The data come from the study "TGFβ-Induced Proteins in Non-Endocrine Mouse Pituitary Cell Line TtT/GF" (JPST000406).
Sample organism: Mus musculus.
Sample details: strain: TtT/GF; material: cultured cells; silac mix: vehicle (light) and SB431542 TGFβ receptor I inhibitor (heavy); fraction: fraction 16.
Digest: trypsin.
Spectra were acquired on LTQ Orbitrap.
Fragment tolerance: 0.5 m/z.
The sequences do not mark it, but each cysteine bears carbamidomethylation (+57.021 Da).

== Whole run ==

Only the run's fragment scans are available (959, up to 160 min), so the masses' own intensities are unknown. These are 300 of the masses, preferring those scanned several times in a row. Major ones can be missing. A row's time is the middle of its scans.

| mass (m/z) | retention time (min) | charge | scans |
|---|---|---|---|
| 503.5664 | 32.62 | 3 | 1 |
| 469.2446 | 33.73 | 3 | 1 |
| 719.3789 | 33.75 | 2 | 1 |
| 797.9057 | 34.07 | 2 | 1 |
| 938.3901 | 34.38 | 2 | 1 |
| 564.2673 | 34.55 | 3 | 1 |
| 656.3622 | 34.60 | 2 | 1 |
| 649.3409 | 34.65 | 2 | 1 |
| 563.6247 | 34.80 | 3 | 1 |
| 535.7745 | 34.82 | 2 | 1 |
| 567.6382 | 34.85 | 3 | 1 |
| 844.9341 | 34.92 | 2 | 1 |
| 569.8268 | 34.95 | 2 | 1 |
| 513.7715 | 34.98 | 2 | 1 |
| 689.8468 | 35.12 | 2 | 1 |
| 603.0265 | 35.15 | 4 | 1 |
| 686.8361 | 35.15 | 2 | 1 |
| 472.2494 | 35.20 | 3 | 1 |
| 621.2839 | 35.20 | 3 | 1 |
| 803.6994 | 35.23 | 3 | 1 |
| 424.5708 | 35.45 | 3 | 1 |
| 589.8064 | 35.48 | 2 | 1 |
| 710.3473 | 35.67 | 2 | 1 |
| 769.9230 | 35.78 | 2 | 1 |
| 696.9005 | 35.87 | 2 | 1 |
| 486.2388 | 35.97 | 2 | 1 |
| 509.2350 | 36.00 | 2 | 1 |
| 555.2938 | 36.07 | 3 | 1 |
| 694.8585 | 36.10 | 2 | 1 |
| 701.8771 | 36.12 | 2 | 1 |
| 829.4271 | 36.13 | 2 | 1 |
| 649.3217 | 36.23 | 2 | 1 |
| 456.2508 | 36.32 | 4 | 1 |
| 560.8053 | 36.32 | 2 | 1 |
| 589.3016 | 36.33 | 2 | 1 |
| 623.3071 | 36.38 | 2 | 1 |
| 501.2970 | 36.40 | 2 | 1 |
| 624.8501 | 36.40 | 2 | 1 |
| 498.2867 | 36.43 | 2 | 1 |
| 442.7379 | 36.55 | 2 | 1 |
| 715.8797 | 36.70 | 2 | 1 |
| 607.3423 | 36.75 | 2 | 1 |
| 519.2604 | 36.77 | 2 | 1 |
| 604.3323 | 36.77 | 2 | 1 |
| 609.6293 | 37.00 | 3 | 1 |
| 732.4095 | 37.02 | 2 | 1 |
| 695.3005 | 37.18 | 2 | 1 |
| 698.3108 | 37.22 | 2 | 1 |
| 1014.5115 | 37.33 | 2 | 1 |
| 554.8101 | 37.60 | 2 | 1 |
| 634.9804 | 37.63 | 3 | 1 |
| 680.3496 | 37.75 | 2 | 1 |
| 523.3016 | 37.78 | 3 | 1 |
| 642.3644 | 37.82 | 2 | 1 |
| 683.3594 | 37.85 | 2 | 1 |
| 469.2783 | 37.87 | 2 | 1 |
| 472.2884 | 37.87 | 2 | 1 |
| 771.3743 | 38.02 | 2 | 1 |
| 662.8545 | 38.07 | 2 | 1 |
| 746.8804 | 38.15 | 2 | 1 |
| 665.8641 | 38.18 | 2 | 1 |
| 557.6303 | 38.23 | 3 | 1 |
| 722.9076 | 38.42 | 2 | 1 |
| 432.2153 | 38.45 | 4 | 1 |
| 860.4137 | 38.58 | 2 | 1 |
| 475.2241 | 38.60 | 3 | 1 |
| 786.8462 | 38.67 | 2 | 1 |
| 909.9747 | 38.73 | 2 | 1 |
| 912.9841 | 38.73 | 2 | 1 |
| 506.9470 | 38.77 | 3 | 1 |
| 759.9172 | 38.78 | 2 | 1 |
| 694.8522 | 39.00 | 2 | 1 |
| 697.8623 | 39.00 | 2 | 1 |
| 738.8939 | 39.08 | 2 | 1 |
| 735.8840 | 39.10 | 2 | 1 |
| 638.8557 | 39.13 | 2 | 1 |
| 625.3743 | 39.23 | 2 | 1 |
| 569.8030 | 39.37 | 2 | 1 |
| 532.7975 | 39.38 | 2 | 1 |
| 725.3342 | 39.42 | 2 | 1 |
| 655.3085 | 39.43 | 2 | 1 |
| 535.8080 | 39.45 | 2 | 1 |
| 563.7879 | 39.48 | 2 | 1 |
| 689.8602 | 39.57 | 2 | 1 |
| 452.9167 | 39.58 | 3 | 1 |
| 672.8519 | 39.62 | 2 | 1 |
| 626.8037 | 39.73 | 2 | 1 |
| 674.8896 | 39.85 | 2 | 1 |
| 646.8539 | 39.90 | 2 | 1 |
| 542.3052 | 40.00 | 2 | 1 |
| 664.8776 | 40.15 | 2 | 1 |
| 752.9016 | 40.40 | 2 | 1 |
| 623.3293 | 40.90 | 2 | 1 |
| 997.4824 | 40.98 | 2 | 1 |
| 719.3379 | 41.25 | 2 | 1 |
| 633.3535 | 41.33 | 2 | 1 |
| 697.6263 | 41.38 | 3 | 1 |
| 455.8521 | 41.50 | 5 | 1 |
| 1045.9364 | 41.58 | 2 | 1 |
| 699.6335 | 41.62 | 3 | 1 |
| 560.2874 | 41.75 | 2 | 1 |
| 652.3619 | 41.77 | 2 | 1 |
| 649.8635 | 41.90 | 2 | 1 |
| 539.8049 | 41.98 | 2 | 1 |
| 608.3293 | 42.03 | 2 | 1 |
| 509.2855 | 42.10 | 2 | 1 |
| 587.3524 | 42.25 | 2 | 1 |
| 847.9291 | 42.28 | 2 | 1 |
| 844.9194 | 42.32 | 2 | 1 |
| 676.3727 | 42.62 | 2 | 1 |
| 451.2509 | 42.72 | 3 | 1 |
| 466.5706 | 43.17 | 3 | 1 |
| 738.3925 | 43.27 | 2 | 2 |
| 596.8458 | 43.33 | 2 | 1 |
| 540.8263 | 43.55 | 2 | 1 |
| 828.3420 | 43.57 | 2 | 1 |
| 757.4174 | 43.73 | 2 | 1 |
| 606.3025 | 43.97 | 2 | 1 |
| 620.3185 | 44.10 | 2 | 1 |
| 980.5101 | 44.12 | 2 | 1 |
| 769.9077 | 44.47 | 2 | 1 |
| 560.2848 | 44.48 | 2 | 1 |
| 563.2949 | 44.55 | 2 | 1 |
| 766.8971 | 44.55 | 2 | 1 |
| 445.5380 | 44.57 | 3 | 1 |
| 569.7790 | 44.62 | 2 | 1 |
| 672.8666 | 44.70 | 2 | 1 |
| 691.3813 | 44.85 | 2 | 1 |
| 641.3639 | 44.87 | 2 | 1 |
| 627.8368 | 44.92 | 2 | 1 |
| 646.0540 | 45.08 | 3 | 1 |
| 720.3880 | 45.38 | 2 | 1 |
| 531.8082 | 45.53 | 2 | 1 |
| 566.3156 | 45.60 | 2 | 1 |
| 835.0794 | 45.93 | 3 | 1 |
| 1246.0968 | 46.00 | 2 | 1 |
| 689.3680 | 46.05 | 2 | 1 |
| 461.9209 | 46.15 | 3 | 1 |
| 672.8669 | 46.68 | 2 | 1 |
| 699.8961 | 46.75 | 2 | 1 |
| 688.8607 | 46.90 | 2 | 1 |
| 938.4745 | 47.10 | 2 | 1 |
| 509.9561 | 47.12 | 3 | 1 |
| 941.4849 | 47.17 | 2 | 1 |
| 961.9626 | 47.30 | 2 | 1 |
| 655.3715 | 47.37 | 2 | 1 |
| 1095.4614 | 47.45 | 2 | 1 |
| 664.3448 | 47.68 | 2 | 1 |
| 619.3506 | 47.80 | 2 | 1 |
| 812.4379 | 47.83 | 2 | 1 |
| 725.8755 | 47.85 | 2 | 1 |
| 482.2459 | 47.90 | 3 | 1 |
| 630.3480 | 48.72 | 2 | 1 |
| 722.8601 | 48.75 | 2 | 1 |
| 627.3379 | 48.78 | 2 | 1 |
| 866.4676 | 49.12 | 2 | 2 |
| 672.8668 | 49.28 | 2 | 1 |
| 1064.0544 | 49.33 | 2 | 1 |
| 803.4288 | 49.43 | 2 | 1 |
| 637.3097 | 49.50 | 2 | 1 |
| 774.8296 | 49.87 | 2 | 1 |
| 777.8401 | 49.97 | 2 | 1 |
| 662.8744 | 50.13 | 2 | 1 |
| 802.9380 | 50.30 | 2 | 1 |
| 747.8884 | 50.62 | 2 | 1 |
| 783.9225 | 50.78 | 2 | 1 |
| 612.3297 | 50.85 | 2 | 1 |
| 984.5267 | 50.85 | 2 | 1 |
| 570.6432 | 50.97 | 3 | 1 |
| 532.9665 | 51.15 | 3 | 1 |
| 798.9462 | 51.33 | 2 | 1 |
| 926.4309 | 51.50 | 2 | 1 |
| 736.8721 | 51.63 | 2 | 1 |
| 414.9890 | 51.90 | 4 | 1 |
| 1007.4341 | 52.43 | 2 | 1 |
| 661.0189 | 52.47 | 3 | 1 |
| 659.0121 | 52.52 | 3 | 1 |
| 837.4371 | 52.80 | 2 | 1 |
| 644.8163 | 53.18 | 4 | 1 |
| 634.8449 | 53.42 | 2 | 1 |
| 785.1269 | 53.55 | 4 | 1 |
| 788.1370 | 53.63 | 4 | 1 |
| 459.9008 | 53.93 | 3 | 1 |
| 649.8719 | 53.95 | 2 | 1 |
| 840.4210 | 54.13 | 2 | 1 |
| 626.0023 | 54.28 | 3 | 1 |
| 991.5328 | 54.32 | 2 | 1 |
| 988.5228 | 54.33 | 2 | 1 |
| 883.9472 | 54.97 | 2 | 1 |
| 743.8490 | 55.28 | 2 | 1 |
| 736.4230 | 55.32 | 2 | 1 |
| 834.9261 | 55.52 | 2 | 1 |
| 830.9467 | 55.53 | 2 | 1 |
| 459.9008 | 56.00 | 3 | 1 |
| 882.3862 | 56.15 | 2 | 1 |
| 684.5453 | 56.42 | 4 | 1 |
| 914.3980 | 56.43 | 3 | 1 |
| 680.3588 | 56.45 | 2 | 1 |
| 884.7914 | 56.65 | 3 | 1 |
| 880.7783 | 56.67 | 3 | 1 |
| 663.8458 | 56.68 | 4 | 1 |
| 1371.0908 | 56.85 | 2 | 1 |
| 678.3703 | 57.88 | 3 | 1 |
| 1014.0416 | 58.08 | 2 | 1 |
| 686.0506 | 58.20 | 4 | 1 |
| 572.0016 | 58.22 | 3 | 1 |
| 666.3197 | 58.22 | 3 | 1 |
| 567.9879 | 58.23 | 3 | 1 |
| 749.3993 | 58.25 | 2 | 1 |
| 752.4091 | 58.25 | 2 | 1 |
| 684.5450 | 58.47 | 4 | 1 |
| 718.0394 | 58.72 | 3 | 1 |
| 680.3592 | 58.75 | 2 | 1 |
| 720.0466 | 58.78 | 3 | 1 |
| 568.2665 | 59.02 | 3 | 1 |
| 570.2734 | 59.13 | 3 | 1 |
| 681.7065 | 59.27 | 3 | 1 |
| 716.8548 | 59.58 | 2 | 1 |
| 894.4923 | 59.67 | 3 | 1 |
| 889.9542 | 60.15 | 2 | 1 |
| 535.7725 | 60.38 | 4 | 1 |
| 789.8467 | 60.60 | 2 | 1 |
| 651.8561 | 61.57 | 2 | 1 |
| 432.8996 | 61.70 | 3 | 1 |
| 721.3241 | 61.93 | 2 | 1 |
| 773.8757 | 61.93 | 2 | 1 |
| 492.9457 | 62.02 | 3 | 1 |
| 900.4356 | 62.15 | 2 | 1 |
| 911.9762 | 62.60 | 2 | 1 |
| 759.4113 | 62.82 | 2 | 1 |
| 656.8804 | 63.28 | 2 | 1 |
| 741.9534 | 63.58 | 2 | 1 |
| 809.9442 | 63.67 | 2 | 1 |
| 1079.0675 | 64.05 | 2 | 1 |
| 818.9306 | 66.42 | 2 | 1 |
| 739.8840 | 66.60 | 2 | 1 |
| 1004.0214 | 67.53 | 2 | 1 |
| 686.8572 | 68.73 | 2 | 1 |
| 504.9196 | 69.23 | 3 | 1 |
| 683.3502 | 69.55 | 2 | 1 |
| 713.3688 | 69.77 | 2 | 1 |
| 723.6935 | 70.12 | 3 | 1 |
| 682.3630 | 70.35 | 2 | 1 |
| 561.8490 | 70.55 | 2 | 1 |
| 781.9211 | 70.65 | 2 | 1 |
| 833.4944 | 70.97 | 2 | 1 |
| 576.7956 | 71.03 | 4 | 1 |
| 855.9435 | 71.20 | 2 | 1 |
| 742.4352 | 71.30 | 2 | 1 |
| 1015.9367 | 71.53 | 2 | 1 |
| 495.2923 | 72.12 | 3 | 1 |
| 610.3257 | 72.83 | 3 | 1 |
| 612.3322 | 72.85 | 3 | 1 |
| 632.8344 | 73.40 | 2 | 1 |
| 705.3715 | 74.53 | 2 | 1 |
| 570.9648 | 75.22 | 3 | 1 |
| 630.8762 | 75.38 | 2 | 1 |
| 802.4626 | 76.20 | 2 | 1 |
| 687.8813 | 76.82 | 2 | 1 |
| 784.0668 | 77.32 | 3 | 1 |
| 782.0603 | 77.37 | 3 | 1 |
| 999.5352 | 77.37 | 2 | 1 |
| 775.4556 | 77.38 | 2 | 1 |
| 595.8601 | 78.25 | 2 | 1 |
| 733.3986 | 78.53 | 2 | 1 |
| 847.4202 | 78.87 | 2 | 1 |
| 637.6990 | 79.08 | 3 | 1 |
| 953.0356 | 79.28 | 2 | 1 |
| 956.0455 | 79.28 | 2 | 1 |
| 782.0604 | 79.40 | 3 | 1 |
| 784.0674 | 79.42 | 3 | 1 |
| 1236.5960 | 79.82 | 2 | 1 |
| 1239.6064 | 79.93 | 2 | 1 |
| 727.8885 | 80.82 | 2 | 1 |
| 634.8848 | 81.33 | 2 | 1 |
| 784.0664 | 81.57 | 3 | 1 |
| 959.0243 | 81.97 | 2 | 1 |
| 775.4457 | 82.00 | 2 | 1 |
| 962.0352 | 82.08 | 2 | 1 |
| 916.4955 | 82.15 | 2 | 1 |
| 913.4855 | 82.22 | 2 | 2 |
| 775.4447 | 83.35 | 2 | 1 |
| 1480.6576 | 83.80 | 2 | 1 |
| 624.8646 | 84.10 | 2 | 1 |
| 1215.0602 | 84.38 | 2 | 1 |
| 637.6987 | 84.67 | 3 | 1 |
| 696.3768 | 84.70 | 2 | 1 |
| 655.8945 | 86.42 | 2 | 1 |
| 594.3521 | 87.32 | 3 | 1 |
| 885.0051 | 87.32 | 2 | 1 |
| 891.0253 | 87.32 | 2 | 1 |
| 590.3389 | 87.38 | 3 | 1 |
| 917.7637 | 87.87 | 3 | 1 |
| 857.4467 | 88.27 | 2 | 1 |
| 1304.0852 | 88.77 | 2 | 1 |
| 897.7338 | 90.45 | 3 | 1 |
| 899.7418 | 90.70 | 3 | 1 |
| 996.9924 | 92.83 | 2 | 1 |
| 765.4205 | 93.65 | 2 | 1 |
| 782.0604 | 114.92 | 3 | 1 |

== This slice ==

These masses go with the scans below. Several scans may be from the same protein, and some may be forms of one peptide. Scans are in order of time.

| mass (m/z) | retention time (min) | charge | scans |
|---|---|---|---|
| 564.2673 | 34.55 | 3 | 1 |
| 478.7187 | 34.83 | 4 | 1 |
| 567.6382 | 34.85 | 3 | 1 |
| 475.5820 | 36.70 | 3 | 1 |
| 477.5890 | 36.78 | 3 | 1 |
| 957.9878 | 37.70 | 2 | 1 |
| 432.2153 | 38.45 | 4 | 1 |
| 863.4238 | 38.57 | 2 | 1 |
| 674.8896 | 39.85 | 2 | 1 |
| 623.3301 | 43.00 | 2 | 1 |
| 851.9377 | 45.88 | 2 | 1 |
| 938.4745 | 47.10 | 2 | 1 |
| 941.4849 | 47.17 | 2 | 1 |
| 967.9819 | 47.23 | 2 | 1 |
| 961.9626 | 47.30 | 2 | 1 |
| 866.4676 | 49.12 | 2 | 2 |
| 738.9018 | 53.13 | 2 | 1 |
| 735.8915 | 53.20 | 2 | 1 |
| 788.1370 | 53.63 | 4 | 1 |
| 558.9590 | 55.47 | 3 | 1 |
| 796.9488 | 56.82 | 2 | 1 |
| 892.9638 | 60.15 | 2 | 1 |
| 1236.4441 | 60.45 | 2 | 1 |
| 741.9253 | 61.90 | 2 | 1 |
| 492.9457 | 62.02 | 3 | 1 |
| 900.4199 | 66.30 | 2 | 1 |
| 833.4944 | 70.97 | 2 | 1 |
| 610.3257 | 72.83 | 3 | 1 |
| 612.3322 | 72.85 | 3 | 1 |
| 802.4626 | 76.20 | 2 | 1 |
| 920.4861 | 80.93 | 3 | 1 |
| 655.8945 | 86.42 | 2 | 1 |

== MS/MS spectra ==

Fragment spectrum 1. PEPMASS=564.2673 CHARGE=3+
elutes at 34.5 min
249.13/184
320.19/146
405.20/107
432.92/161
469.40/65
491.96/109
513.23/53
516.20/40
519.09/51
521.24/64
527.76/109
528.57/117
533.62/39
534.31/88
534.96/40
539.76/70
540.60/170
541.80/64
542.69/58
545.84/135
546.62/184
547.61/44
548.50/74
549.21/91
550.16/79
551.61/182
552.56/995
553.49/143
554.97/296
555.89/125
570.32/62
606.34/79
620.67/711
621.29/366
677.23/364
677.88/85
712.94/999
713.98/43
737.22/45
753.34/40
Annotation: y(4) (606.34) | y(8)²⁺ (513.23) | y(9)²⁺ (570.32) | y(10)²⁺ (620.67) | y(11)²⁺ (677.23) | y(12)²⁺ (712.94) | b(5) (552.56) | b(2)-H2O (249.13) | b(3)-H2O (320.19) | b(5)-H2O or b(10)-H2O²⁺ (534.31) | b(5) iso1 (553.49)
Best hit: EHAITNSGQFHCQR[Label:13C(6)] - 99%

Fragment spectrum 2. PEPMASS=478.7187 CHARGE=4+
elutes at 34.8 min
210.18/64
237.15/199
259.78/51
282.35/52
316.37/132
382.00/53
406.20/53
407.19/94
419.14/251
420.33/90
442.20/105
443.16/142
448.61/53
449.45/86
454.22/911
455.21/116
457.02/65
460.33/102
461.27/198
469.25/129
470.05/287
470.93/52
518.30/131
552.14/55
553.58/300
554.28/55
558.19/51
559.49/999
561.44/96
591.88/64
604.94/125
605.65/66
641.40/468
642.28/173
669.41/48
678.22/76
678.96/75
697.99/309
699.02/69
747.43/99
Annotation: y(2) (282.35) | y(3) (419.14) | y(3)²⁺ (210.18) | y(4) (518.30) | y(4)²⁺ (259.78) | y(5)²⁺ (316.37) | y(7)²⁺ (454.22) | y(10)²⁺ (561.44) | y(14)³⁺ (559.49) | b(2) (237.15) | b(8)²⁺ (460.33) | b(11)²⁺ (641.40) | b(12)²⁺ (697.99) | b(13)²⁺ (747.43) | y(12)-H2O²⁺ (669.41) | y(3) iso1 (420.33)
Best hit: VHCCPHGASCDLVHTR[Label:13C(6)] - 99%

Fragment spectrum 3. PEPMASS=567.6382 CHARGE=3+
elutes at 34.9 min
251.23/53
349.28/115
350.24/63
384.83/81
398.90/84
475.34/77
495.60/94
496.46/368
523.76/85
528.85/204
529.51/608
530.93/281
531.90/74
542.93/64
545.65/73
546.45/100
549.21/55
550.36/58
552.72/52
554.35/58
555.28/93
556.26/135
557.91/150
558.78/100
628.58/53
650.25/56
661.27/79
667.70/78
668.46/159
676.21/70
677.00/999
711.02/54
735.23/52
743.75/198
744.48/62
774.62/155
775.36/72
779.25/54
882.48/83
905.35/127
Annotation: y(4) (546.45) | y(5) (661.27) | y(6) (774.62) | y(7) (905.35) | y(10)²⁺ (628.58) | y(11)²⁺ (677.00) | y(12)²⁺ (743.75) | y(12)³⁺ (496.46) | y(13)³⁺ (529.51) | b(3) (349.28) | b(7)²⁺ (398.90) | b(12)²⁺ (711.02)
Best hit: DVK[Label:13C(6)]PHNVMIDHQQK[Label:13C(6)] - 99%

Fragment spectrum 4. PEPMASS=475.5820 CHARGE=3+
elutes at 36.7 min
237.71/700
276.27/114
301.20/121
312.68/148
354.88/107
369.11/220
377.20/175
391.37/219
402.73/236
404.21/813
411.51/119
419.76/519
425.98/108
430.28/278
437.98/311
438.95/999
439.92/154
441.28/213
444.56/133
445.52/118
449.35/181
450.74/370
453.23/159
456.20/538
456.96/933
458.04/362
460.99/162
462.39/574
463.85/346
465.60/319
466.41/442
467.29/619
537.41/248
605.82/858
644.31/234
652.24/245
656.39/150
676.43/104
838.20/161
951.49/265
Annotation: y(2) (276.27) | y(3) (377.20) | y(4)²⁺ (237.71) | y(6) (644.31) | y(8)²⁺ (456.20) | y(9)²⁺ (537.41) | y(10)²⁺ (605.82) | y(10)³⁺ (404.21) | y(11)²⁺ (656.39) | y(11)³⁺ (437.98) | b(5) (652.24) | b(6)²⁺ (391.37) | b(7) (838.20) | b(7)²⁺ (419.76) | b(8) (951.49) | b(8)-H2O²⁺ (467.29)
Best hit: LTHYHEGLPTTR - 99%

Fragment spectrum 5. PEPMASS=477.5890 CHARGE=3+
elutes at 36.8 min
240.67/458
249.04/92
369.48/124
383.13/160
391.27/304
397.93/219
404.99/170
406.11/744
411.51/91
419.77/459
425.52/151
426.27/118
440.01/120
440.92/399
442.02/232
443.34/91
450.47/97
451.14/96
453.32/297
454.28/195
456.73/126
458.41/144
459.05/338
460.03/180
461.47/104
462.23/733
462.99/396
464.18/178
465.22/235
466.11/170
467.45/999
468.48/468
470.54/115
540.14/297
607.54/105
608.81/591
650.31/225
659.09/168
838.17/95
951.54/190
Against scan 4, this peptide measures about 6.02 Da heavier. Recurring here: scan 4's b(6)²⁺, b(7), b(7)²⁺ and b(8). Moved by the same mass, divided by the ion's charge: that scan's y(3) to 383.13, y(4)²⁺ to 240.67, y(6) to 650.31, y(8)²⁺ to 459.05, y(9)²⁺ to 540.14.
Annotation: y(3) (383.13) | y(4)²⁺ (240.67) | y(6) (650.31) | y(8)²⁺ (459.05) | y(9)²⁺ (540.14) | y(10)²⁺ (608.81) | y(10)³⁺ (406.11) | y(11)²⁺ (659.09) | y(11)³⁺ (440.01) | b(6)²⁺ (391.27) | b(7) (838.17) | b(7)²⁺ (419.77) | b(8) (951.54) | b(8)-H2O²⁺ (467.45)
Best hit: LTHYHEGLPTTR[Label:13C(6)] - 99%

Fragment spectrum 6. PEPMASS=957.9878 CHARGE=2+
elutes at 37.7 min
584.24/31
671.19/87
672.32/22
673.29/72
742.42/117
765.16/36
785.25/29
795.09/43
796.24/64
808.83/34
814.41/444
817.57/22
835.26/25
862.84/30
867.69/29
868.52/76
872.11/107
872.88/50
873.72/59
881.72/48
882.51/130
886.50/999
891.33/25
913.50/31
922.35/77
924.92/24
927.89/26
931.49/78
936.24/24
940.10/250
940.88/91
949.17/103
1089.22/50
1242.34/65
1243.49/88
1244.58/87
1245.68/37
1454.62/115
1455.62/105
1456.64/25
Annotation: y(6) (584.24) | y(7) (671.19) | y(9) (931.49) | y(14) (1454.62) | y(15)²⁺ (795.09) | y(17)²⁺ (872.11) | y(18)²⁺ (922.35) | b(7) (673.29) | b(12) (1244.58) | b(8)-H2O (742.42) | precursor-H2O²⁺ (949.17) | y(7) iso1 (672.32) | b(12) iso1 (1245.68) | y(14) iso1 (1455.62)
Best hit: ATGPK[Label:13C(6)]PDSSHFISGSASEK[Label:13C(6)] - 99%

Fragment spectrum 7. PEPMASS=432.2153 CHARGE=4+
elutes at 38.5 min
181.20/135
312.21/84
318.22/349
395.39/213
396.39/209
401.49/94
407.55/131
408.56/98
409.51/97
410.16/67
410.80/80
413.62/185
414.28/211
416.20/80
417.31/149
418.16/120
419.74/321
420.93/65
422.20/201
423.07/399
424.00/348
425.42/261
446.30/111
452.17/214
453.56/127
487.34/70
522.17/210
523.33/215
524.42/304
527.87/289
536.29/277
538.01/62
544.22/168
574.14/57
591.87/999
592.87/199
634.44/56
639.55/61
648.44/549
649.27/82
Annotation: y(1) (181.20) | y(2) (318.22) | b(4) (452.17) | b(5) (523.33) | b(7)²⁺ (410.80) | b(8)²⁺ (446.30) | b(9)²⁺ (527.87) | b(10)²⁺ (591.87) | b(11)²⁺ (648.44) | y(3)-NH3 (414.28)
Best hit: HQADACHAYQIIHR[Label:13C(6)] - 99%

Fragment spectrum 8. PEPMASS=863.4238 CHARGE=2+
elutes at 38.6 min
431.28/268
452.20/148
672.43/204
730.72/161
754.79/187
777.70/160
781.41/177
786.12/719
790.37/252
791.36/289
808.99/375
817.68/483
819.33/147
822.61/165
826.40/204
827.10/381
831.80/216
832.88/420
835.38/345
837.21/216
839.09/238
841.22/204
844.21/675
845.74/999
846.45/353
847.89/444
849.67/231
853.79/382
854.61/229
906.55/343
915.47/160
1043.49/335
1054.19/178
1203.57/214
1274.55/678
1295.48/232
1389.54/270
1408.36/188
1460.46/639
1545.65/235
Annotation: y(3) (431.28) | y(5) (672.43) | y(6) (835.38) | y(7) (906.55) | y(8) (1043.49) | y(9) (1203.57) | y(10) (1274.55) | y(11) (1389.54) | y(12) (1460.46) | y(12)²⁺ (730.72) | b(4) (452.20) | b(9) (1054.19) | b(11) (1295.48) | b(13) (1545.65)
Best hit: HQADACHAYQIIHR[Label:13C(6)] - 99%

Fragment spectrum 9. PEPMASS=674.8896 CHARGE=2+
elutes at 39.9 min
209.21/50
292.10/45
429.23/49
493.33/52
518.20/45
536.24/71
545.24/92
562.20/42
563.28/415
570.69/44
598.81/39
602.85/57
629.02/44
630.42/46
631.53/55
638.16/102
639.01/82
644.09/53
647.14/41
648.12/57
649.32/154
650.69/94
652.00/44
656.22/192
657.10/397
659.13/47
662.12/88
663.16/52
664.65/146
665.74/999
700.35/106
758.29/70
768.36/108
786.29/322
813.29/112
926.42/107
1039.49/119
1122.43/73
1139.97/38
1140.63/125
Annotation: y(5) (563.28) | y(6) (700.35) | y(7) (813.29) | y(8) (926.42) | y(9) (1039.49) | y(10) (1140.63) | y(10)²⁺ (570.69) | b(2) (209.21) | b(5) (536.24) | b(6) (649.32) | b(7) (786.29) | b(11)²⁺ (598.81) | y(5)-H2O (545.24) | y(11)-H2O²⁺ (630.42) | b(3)-H2O (292.10) | b(5)-H2O (518.20) | b(7)-H2O (768.36) | a(7) (758.29) | precursor-H2O²⁺ (665.74)
Best hit: AHTLILHPPSEK[Label:13C(6)] - 99%

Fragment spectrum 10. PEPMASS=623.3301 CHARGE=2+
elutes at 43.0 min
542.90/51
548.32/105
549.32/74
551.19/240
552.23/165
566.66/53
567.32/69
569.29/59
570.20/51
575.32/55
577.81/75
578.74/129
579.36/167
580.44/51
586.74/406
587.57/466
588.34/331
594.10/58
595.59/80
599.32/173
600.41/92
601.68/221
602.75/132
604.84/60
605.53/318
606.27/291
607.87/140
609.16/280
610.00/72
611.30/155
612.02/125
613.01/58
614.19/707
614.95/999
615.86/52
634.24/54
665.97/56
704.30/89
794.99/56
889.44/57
Annotation: -
Best hit: unknown

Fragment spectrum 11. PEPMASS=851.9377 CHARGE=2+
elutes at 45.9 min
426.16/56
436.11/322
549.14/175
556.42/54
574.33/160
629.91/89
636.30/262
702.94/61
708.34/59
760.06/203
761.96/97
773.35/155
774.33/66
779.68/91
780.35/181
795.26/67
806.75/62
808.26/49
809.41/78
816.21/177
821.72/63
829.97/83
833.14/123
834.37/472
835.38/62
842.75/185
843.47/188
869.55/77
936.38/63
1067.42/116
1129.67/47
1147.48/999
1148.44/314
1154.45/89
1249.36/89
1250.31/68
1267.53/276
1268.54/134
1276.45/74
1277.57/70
Annotation: y(4) (436.11) | y(5) (549.14) | y(6) (636.30) | y(7) (773.35) | y(8) (936.38) | y(10) (1147.48) | y(10)²⁺ (574.33) | y(11) (1276.45) | y(13)²⁺ (702.94) | y(14)²⁺ (760.06) | y(15)²⁺ (816.21) | b(10) (1067.42) | b(11) (1154.45) | b(12) (1267.53) | b(15)²⁺ (761.96) | y(11)-H2O²⁺ (629.91) | precursor-H2O²⁺ (842.75) | y(7) iso1 (774.33) | y(10) iso1 (1148.44) | b(12) iso1 (1268.54) | y(11) iso1 (1277.57)
Best hit: ALNGAEPNYHSLPSAR[Label:13C(6)] - 99%

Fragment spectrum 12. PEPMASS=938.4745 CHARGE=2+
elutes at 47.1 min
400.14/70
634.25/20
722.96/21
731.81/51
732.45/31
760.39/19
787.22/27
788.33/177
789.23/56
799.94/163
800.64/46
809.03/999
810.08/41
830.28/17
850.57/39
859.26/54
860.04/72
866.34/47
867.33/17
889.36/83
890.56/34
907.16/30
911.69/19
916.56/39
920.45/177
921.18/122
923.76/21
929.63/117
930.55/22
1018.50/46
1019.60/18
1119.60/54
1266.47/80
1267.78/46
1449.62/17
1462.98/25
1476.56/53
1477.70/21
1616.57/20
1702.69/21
Annotation: y(3) (400.14) | y(5) (634.25) | y(7) (788.33) | y(8) (889.36) | y(9) (1018.50) | y(10) (1119.60) | y(11) (1266.47) | y(13)²⁺ (731.81) | y(15)²⁺ (809.03) | y(16)²⁺ (859.26) | b(15) (1476.56) | y(13)-H2O²⁺ (722.96) | y(15)-H2O²⁺ (799.94) | y(16)-H2O²⁺ (850.57) | precursor-H2O²⁺ (929.63) | y(7) iso1 (789.23) | y(8) iso1 (890.56) | y(9) iso1 (1019.60) | b(15) iso1 (1477.70)
Best hit: GTTPGPVFTETPGPHPQR - 99%

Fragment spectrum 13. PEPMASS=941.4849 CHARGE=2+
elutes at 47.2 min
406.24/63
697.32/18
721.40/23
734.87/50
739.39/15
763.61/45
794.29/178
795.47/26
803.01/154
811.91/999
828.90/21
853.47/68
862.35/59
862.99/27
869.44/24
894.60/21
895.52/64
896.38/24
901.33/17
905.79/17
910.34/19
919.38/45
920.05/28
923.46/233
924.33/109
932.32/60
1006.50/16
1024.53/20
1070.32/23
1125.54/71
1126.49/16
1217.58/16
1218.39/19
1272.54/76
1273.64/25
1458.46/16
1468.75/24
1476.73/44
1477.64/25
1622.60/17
Against scan 12, this peptide measures about 6.02 Da heavier. The peaks in common include scan 12's b(15). Shifted by that mass: scan 12's y(3) to 406.24, y(7) to 794.29, y(8) to 895.52, y(9) to 1024.53, y(10) to 1125.54.
Annotation: y(3) (406.24) | y(6) (697.32) | y(7) (794.29) | y(8) (895.52) | y(9) (1024.53) | y(10) (1125.54) | y(11) (1272.54) | y(13) (1468.75) | y(13)²⁺ (734.87) | y(14)²⁺ (763.61) | y(15)²⁺ (811.91) | y(16)²⁺ (862.35) | b(15) (1476.73) | y(9)-H2O (1006.50) | y(15)-H2O²⁺ (803.01) | y(16)-H2O²⁺ (853.47) | b(8)-H2O (739.39) | y(7) iso1 (795.47) | y(8) iso1 (896.38) | y(10) iso1 (1126.49) | y(11) iso1 (1273.64) | b(15) iso1 (1477.64)
Best hit: GTTPGPVFTETPGPHPQR[Label:13C(6)] - 99%

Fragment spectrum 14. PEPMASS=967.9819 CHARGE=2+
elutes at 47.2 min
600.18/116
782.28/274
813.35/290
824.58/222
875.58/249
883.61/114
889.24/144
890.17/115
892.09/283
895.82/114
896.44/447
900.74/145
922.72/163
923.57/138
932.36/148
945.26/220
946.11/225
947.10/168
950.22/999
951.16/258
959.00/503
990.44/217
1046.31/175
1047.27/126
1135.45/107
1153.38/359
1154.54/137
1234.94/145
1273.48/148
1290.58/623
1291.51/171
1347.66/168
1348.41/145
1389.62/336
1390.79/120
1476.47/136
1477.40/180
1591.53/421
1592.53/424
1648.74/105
Annotation: y(8) (889.24) | y(9) (990.44) | y(10) (1153.38) | y(11) (1290.58) | y(12) (1389.62) | y(15)²⁺ (875.58) | b(7) (782.28) | b(8) (945.26) | b(9) (1046.31) | b(12) (1347.66) | b(13) (1476.47) | b(14) (1591.53) | b(16)²⁺ (892.09) | y(10)-H2O (1135.45) | y(11)-NH3 (1273.48) | y(14) or b(15) (1648.74) | precursor-H2O²⁺ (959.00) | b(9) iso1 (1047.27) | y(10) iso1 (1154.54) | y(11) iso1 (1291.51) | y(12) iso1 (1390.79) | b(14) iso1 (1592.53)
Best hit: GQTCVVHYTGMLEDGK[Label:13C(6)]K[Label:13C(6)] - 99%

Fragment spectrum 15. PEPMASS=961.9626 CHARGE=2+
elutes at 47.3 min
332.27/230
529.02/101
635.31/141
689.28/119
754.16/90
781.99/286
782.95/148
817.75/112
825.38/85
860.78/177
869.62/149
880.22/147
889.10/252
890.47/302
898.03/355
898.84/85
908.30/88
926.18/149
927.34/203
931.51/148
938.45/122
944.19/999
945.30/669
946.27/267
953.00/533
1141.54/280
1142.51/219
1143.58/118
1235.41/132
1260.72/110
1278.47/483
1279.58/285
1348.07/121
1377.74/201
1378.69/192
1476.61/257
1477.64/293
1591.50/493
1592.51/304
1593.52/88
Relative to scan 14, the neutral mass is about 12.04 Da lighter. Shared peaks include scan 14's b(14). Shifted by that mass, divided by the ion's charge: that scan's y(10) to 1141.54, y(11) to 1278.47, y(12) to 1377.74, y(15)²⁺ to 869.62.
Annotation: y(3) (332.27) | y(6) (689.28) | y(10) (1141.54) | y(11) (1278.47) | y(12) (1377.74) | y(15)²⁺ (869.62) | b(14) (1591.50) | b(5)-NH3 (529.02) | b(8)-H2O (927.34) | a(7) (754.16) | y(13) or b(13) (1476.61) | precursor-H2O²⁺ (953.00) | y(10) iso1 (1142.51) | y(11) iso1 (1279.58) | y(12) iso1 (1378.69) | b(14) iso1 (1592.51)
Best hit: GQTCVVHYTGMLEDGKK - 99%

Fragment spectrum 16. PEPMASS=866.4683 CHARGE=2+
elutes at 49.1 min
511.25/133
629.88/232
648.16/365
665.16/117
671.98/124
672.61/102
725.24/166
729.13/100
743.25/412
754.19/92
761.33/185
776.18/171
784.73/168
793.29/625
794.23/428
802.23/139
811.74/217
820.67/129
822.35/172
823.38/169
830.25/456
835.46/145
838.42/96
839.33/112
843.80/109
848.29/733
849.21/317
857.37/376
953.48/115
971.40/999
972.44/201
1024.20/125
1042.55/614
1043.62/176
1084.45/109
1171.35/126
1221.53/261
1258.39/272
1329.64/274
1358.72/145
Annotation: y(4) (511.25) | y(5) (648.16) | y(6) (761.33) | y(9) (1042.55) | y(11)²⁺ (629.88) | y(12) (1329.64) | b(11) (1084.45) | b(12) (1221.53) | b(13) (1358.72) | b(15)²⁺ (793.29) | b(8)-H2O or y(6)-H2O (743.25) | b(10)-H2O or y(8)-H2O (953.48) | y(8) or b(10) (971.40) | precursor-H2O²⁺ (857.37) | y(9) iso1 (1043.62)
Best hit: GTMIASEAPLLHHQVK - 99%

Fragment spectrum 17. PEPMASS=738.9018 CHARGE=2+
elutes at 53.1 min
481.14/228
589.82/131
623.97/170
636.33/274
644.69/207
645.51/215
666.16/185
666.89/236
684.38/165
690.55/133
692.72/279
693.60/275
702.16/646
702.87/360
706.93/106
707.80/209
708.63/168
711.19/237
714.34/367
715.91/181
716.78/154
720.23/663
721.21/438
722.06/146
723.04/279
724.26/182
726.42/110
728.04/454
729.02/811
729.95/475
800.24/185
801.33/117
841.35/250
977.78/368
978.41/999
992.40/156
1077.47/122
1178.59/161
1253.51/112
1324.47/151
Annotation: y(6) (728.04) | y(7) (841.35) | y(8) (978.41) | y(9) (1077.47) | y(10) (1178.59) | y(10)²⁺ (589.82) | b(6) (636.33) | b(9) (992.40) | b(11) (1253.51) | b(12) (1324.47) | y(6)-NH3 (711.19) | b(5)-H2O (481.14)
Best hit: GLQTVHINENFAK[Label:13C(6)] - 99%

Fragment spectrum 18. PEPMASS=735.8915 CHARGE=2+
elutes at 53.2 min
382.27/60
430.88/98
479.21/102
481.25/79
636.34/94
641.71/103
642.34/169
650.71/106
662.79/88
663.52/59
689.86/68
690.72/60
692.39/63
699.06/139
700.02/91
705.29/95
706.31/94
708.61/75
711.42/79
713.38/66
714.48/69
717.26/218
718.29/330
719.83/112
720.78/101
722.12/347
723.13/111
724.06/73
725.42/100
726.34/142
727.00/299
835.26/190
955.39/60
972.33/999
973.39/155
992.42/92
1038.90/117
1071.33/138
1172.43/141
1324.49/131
Against scan 17, the neutral mass is about 6.02 Da lighter. Recurring here: that scan's b(6), b(9) and b(12). Shifted by that mass: scan 17's y(6) to 722.12, y(7) to 835.26, y(8) to 972.33, y(9) to 1071.33, y(10) to 1172.43.
Annotation: y(4) (479.21) | y(6) (722.12) | y(7) (835.26) | y(8) (972.33) | y(9) (1071.33) | y(10) (1172.43) | y(11)²⁺ (650.71) | b(6) (636.34) | b(9) (992.42) | b(12) (1324.49) | b(12)²⁺ (662.79) | y(8)-NH3 (955.39) | y(11)-H2O²⁺ (641.71) | b(5)-H2O (481.25) | precursor-H2O²⁺ (727.00) | y(6) iso1 (723.13) | y(8) iso1 (973.39)
Best hit: GLQTVHINENFAK - 99%

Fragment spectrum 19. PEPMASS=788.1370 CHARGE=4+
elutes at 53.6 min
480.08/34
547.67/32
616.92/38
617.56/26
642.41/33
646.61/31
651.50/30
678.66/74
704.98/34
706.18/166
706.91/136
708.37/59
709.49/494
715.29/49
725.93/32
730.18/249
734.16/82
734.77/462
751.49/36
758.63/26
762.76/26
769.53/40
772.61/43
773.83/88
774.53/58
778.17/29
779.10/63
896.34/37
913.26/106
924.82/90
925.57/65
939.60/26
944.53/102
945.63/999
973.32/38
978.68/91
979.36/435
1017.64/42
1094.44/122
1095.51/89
Annotation: -
Best hit: no reliable match

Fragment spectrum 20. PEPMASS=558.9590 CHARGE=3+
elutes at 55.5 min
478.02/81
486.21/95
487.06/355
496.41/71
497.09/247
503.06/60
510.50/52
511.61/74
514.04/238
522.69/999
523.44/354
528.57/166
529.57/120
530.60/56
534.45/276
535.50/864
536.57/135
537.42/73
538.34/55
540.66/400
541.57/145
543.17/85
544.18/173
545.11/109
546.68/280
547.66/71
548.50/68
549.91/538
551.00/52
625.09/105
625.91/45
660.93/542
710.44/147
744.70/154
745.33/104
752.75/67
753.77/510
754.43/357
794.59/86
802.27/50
Annotation: y(12)²⁺ (660.93) | y(14)²⁺ (753.77) | y(15)³⁺ (535.50) | b(8) or y(13)²⁺ (710.44)
Best hit: APSVANIGSHCDLSLK[Label:13C(6)] - 98%

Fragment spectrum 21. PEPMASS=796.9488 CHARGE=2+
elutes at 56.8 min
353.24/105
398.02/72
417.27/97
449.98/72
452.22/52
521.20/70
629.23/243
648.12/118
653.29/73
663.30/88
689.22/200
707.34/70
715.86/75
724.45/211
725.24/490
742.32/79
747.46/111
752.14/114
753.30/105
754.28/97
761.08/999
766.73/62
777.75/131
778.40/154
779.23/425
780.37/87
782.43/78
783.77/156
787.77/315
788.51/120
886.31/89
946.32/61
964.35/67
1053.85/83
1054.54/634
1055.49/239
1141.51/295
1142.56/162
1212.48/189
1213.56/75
Annotation: y(3) (417.27) | y(5) (629.23) | y(6) (742.32) | y(8) (886.31) | y(10) (1054.54) | y(11) (1141.51) | y(12) (1212.48) | y(13)²⁺ (663.30) | y(15)²⁺ (747.46) | b(5) (452.22) | b(8) (707.34) | b(11) (964.35) | y(6)-H2O (724.45) | y(6)-NH3 (725.24) | b(6)-H2O (521.20) | b(8)-H2O (689.22) | b(11)-H2O (946.32) | a(4) (353.24) | precursor-H2O²⁺ (787.77) | y(10) iso1 (1055.49) | y(11) iso1 (1142.56) | y(12) iso1 (1213.56)
Best hit: VPALASPAGSLPDHVR[Label:13C(6)] - 99%

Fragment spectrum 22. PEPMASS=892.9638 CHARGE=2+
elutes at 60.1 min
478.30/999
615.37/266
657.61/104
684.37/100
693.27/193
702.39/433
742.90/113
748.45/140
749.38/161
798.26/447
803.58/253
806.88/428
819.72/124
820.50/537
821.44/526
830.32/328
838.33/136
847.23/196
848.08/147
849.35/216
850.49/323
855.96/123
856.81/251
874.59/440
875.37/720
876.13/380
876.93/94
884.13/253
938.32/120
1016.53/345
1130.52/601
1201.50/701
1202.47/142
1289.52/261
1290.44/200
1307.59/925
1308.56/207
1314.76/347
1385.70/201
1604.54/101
Annotation: y(4) (478.30) | y(5) (615.37) | y(6) (702.39) | y(7) (830.32) | y(8) (1016.53) | y(9) (1130.52) | y(10) (1201.50) | y(11) (1314.76) | y(12) (1385.70) | y(12)²⁺ (693.27) | y(13)²⁺ (742.90) | y(14)²⁺ (806.88) | b(12) (1307.59) | b(12)-H2O (1289.52) | y(6)-H2O or y(12)-H2O²⁺ (684.37) | precursor-H2O²⁺ (884.13) | y(10) iso1 (1202.47) | b(12)-H2O iso1 (1290.44) | b(12) iso1 (1308.56)
Best hit: GDQVALANWQSHPSLR[Label:13C(6)] - 99%

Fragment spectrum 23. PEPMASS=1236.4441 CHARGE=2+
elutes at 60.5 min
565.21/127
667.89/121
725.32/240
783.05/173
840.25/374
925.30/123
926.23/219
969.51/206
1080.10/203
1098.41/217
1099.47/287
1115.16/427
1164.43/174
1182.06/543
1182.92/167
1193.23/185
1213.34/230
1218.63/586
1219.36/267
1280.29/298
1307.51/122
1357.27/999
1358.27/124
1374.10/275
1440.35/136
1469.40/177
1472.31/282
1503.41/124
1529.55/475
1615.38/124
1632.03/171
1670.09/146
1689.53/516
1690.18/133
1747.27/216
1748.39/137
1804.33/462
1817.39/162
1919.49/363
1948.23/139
Annotation: y(5) (565.21) | y(6) (725.32) | y(7) (840.25) | y(8) (969.51) | y(9) (1098.41) | y(10) (1213.34) | y(12) (1357.27) | y(13) (1472.31) | y(14) (1529.55) | y(15) (1689.53) | y(16) (1804.33) | y(17) (1919.49) | y(19)²⁺ (1099.47) | b(5) (667.89) | b(6) (783.05) | b(9) (1115.16) | b(12) (1374.10) | b(13) (1503.41) | b(15) (1747.27) | b(7)-H2O (925.30) | b(7)-NH3 (926.23) | b(14)-NH3 (1615.38) | y(12) iso1 (1358.27) | b(15) iso1 (1748.39)
Best hit: CNMFDDCGDGSDEEDCSIDPK[Label:13C(6)] - 99%

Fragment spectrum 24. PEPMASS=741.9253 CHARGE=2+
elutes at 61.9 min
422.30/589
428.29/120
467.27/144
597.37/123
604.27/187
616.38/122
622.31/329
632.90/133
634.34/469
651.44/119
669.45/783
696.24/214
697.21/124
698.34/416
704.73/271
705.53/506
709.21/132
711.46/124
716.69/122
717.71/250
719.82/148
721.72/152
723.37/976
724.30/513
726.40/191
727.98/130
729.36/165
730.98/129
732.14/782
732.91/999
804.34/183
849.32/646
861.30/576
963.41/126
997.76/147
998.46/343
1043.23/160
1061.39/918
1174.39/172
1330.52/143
Annotation: y(4) (422.30) | y(6) (634.34) | y(8) (804.34) | y(9) (861.30) | y(10) (998.46) | b(7) (622.31) | b(10) (849.32) | b(12) (1061.39) | b(13) (1174.39) | b(15) (1330.52) | b(6)-H2O (467.27) | b(7)-H2O (604.27) | b(14)²⁺ or y(6)-H2O (616.38) | precursor-H2O²⁺ (732.91)
Best hit: GSGLGLHGAVPDIGVK[Label:13C(6)] - 99%

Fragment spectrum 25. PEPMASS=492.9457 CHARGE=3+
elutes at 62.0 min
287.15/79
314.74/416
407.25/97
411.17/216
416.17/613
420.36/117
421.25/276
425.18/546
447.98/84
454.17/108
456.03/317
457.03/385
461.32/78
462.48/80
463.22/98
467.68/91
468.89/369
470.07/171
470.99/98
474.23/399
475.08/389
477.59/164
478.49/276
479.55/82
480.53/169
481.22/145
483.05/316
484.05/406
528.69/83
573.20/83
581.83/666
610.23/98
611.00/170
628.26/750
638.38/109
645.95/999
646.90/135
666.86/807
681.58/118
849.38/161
Compared with scan 24, the neutral mass is about 6.02 Da lighter. The peaks in common include scan 24's b(10). Moved by the same mass: scan 24's y(4) to 416.17, y(6) to 628.26.
Annotation: y(4) (416.17) | y(6) (628.26) | y(12)²⁺ (581.83) | y(13)²⁺ (638.38) | y(14)²⁺ (666.86) | b(10) (849.38) | b(10)²⁺ (425.18) | y(6)-H2O (610.23) | a(4) (287.15) | b(11)²⁺ or y(15)³⁺ (474.23)
Best hit: GSGLGLHGAVPDIGVK - 90%

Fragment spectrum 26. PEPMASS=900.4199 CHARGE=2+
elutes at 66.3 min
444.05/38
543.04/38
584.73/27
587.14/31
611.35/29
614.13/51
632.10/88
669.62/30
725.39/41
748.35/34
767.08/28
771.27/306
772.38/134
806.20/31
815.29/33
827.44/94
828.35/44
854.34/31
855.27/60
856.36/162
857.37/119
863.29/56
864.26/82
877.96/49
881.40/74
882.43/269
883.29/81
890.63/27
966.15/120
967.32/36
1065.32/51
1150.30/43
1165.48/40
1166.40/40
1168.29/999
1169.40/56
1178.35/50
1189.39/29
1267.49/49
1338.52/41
Annotation: y(6) (611.35) | y(7) (748.35) | y(10) (1168.29) | y(10)²⁺ (584.73) | y(11) (1267.49) | y(12) (1338.52) | y(12)²⁺ (669.62) | b(7) (632.10) | b(11) (1189.39) | y(10)-H2O (1150.30) | y(15)-H2O²⁺ (827.44) | b(5)-H2O (444.05) | b(7)-H2O (614.13) | y(16)-H2O²⁺ or y(16)-NH3²⁺ (856.36) | y(10) iso1 (1169.40)
Best hit: AGAFDAVPCYHWSAGGK[Label:13C(6)] - 90%

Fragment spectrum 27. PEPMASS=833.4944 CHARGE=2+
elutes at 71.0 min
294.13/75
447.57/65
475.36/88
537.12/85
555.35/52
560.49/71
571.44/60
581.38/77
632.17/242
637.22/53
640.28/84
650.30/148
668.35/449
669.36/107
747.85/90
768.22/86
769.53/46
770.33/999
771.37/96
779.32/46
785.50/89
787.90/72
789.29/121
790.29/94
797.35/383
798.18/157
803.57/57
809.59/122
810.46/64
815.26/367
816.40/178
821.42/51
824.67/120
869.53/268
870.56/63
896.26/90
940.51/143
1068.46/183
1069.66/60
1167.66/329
Annotation: y(2) (294.13) | y(4) (560.49) | y(6) (770.33) | y(7) (869.53) | y(8) (940.51) | y(9) (1068.46) | y(10) (1167.66) | b(8) (797.35) | b(9) (896.26) | y(12)-H2O²⁺ (668.35) | b(6)-NH3 (581.38) | b(8)-H2O (779.32) | precursor-H2O²⁺ (824.67) | y(6) iso1 (771.37) | b(8) iso1 (798.18) | y(7) iso1 (870.56) | y(9) iso1 (1069.66)
Best hit: ALQSVVQAVPLHELR[Label:13C(6)] - 99%

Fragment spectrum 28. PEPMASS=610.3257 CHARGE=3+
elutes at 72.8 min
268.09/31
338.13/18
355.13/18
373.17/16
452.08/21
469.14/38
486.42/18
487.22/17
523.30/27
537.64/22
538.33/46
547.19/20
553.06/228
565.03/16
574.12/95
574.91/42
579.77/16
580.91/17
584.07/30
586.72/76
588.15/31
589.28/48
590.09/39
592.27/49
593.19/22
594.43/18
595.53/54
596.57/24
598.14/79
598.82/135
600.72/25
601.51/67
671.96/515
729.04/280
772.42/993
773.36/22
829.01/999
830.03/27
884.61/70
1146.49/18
Annotation: y(9)²⁺ (523.30) | y(12)²⁺ (671.96) | y(13)²⁺ (729.04) | y(14)²⁺ (772.42) | y(15)²⁺ (829.01) | y(15)³⁺ (553.06) | y(16)³⁺ (586.72) | b(4) (373.17) | b(3)-H2O (268.09) | b(5)-H2O (469.14) | y(10)²⁺ or y(4) (574.12)
Best hit: ATISNPVTGALETVHYR - 99%

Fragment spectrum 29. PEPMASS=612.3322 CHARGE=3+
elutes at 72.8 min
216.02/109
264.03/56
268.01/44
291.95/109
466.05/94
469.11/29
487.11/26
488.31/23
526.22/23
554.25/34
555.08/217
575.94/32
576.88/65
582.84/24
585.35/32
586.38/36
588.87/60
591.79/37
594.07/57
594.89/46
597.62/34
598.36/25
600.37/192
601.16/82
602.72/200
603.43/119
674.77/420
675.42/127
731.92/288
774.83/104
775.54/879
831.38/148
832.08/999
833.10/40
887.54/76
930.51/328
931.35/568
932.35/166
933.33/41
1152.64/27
Against scan 28, the neutral mass is about 6.02 Da heavier. Moved by the same mass, divided by the ion's charge: that scan's y(9)²⁺ to 526.22, y(12)²⁺ to 674.77, y(13)²⁺ to 731.92, y(14)²⁺ to 775.54, y(15)²⁺ to 832.08.
Annotation: y(9)²⁺ (526.22) | y(10) (1152.64) | y(10)²⁺ (576.88) | y(12)²⁺ (674.77) | y(13)²⁺ (731.92) | y(14)²⁺ (775.54) | y(15)²⁺ (832.08) | y(15)³⁺ (555.08) | y(16)³⁺ (588.87) | b(5) (487.11) | b(5)-H2O (469.11)
Best hit: ATISNPVTGALETVHYR[Label:13C(6)] - 90%

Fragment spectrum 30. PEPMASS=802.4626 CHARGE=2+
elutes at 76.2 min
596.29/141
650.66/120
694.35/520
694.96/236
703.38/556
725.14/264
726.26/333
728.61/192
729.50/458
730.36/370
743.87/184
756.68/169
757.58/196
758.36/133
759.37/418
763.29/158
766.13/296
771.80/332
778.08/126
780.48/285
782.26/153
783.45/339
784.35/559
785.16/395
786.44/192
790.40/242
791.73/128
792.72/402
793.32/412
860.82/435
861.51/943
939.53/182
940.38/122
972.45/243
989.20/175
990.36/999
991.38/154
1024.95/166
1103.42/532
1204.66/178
Annotation: y(7) (861.51) | y(8) (990.36) | y(9) (1103.42) | y(10) (1204.66) | y(12)²⁺ (703.38) | y(8)-H2O (972.45) | b(6)-H2O (596.29) | b(7)-H2O (725.14) | b(13)²⁺ or b(7)-NH3 (726.26) | precursor-H2O²⁺ (793.32) | y(8) iso1 (991.38)
Best hit: VVSNTIEPLTLFHK[Label:13C(6)] - 80%

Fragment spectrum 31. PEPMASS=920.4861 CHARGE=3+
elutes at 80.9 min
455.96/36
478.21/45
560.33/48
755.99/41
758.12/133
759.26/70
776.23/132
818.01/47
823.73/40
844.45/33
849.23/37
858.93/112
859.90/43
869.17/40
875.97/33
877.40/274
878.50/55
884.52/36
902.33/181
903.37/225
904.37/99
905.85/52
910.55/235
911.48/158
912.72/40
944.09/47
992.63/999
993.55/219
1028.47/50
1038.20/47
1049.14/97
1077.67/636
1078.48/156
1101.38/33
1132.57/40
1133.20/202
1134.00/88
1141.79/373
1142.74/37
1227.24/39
Annotation: y(6) (560.33) | y(10) (910.55) | y(19)²⁺ (858.93) | y(21)²⁺ (944.09) | y(22)²⁺ (992.63) | y(23)²⁺ (1049.14) | y(24)²⁺ (1077.67) | y(25)²⁺ (1141.79) | b(5) (478.21) | b(8) (776.23) | y(25)-H2O²⁺ (1132.57) | a(10) (902.33) | y(10) iso1 (911.48)
Best hit: GYSGLQGLPGLAGLHGDQGAPGPVGPAGPR[Label:13C(6)] - 90%

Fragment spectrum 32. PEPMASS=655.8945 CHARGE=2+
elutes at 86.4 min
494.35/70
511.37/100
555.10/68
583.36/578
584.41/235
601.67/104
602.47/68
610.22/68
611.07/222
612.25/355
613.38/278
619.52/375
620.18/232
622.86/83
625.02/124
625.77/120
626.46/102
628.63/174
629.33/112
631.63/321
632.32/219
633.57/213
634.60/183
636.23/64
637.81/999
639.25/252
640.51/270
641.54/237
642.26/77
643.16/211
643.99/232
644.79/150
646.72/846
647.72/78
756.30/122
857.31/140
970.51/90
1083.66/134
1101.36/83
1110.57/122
Annotation: y(8) (756.30) | y(9) (857.31) | y(10) (970.51) | b(5) (555.10) | b(6) (612.25) | b(11) (1101.36) | y(6)-H2O (610.22) | y(11) or b(11)-H2O (1083.66) | precursor-H2O²⁺ (646.72)
Best hit: NILLTGATGFLGK[Label:13C(6)] - 99%

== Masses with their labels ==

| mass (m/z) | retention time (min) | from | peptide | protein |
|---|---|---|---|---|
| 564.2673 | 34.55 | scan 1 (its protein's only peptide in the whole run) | EHAITNSGQFHCQR[Label:13C(6)] | Nckap1l (rests on one peptide) |
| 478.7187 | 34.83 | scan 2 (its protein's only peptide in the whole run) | VHCCPHGASCDLVHTR[Label:13C(6)] | Grn (rests on one peptide) |
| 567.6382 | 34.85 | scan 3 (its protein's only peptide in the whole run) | DVK[Label:13C(6)]PHNVMIDHQQK[Label:13C(6)] | Csnk2a2 (rests on one peptide) |
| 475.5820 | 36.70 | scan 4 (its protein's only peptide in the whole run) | LTHYHEGLPTTR | Plod3 (rests on one peptide) |
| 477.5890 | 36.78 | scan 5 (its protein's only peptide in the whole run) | LTHYHEGLPTTR[Label:13C(6)] | Plod3 (rests on one peptide) |
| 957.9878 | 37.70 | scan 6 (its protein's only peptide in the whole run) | ATGPK[Label:13C(6)]PDSSHFISGSASEK[Label:13C(6)] | Lmo7 (rests on one peptide) |
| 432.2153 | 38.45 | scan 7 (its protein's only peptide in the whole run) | HQADACHAYQIIHR[Label:13C(6)] | Lgmn (rests on one peptide) |
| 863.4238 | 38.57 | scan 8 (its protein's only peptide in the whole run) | HQADACHAYQIIHR[Label:13C(6)] | Lgmn (rests on one peptide) |
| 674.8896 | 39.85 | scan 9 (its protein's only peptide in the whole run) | AHTLILHPPSEK[Label:13C(6)] | Atp13a1 (rests on one peptide) |
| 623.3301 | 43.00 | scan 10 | unassigned | - |
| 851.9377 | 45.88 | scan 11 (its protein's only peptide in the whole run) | ALNGAEPNYHSLPSAR[Label:13C(6)] | Lamtor1 (rests on one peptide) |
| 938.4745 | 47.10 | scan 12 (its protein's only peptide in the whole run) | GTTPGPVFTETPGPHPQR | Ripk3 (rests on one peptide) |
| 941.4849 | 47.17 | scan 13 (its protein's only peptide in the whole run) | GTTPGPVFTETPGPHPQR[Label:13C(6)] | Ripk3 (rests on one peptide) |
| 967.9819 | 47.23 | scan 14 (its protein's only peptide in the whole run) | GQTCVVHYTGMLEDGK[Label:13C(6)]K[Label:13C(6)] | Fkbp1a (rests on one peptide) |
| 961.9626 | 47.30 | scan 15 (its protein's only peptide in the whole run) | GQTCVVHYTGMLEDGKK | Fkbp1a (rests on one peptide) |
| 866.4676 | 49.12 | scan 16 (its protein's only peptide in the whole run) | GTMIASEAPLLHHQVK | Mrpl24 (rests on one peptide) |
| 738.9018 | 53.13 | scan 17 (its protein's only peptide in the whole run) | GLQTVHINENFAK[Label:13C(6)] | Snw1 (rests on one peptide) |
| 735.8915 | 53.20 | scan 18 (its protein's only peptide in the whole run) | GLQTVHINENFAK | Snw1 (rests on one peptide) |
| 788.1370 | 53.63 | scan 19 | unassigned | - |
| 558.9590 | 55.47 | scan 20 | APSVANIGSHCDLSLK[Label:13C(6)] | Flna |
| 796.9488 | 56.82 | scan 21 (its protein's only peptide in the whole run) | VPALASPAGSLPDHVR[Label:13C(6)] | Dnmt1 (rests on one peptide) |
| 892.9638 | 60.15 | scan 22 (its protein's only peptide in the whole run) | GDQVALANWQSHPSLR[Label:13C(6)] | Eif2b4 (rests on one peptide) |
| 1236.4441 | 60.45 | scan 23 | CNMFDDCGDGSDEEDCSIDPK[Label:13C(6)] | Lrp1 |
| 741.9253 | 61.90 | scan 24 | GSGLGLHGAVPDIGVK[Label:13C(6)] | Ahnak |
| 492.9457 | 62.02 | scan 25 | GSGLGLHGAVPDIGVK | Ahnak |
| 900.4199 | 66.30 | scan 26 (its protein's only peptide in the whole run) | AGAFDAVPCYHWSAGGK[Label:13C(6)] | Mthfd1l (rests on one peptide) |
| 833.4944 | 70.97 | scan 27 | ALQSVVQAVPLHELR[Label:13C(6)] | Psmd5 |
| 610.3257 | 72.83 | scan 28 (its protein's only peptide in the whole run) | ATISNPVTGALETVHYR | P4ha1 (rests on one peptide) |
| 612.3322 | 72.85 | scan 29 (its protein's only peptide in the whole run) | ATISNPVTGALETVHYR[Label:13C(6)] | P4ha1 (rests on one peptide) |
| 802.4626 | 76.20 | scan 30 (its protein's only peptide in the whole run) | VVSNTIEPLTLFHK[Label:13C(6)] (uncertain) | Map1a, if the peptide is right (rests on one peptide) |
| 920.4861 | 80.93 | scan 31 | GYSGLQGLPGLAGLHGDQGAPGPVGPAGPR[Label:13C(6)] | Col1a2 |
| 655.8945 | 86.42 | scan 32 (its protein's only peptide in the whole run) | NILLTGATGFLGK[Label:13C(6)] | Far1 (rests on one peptide) |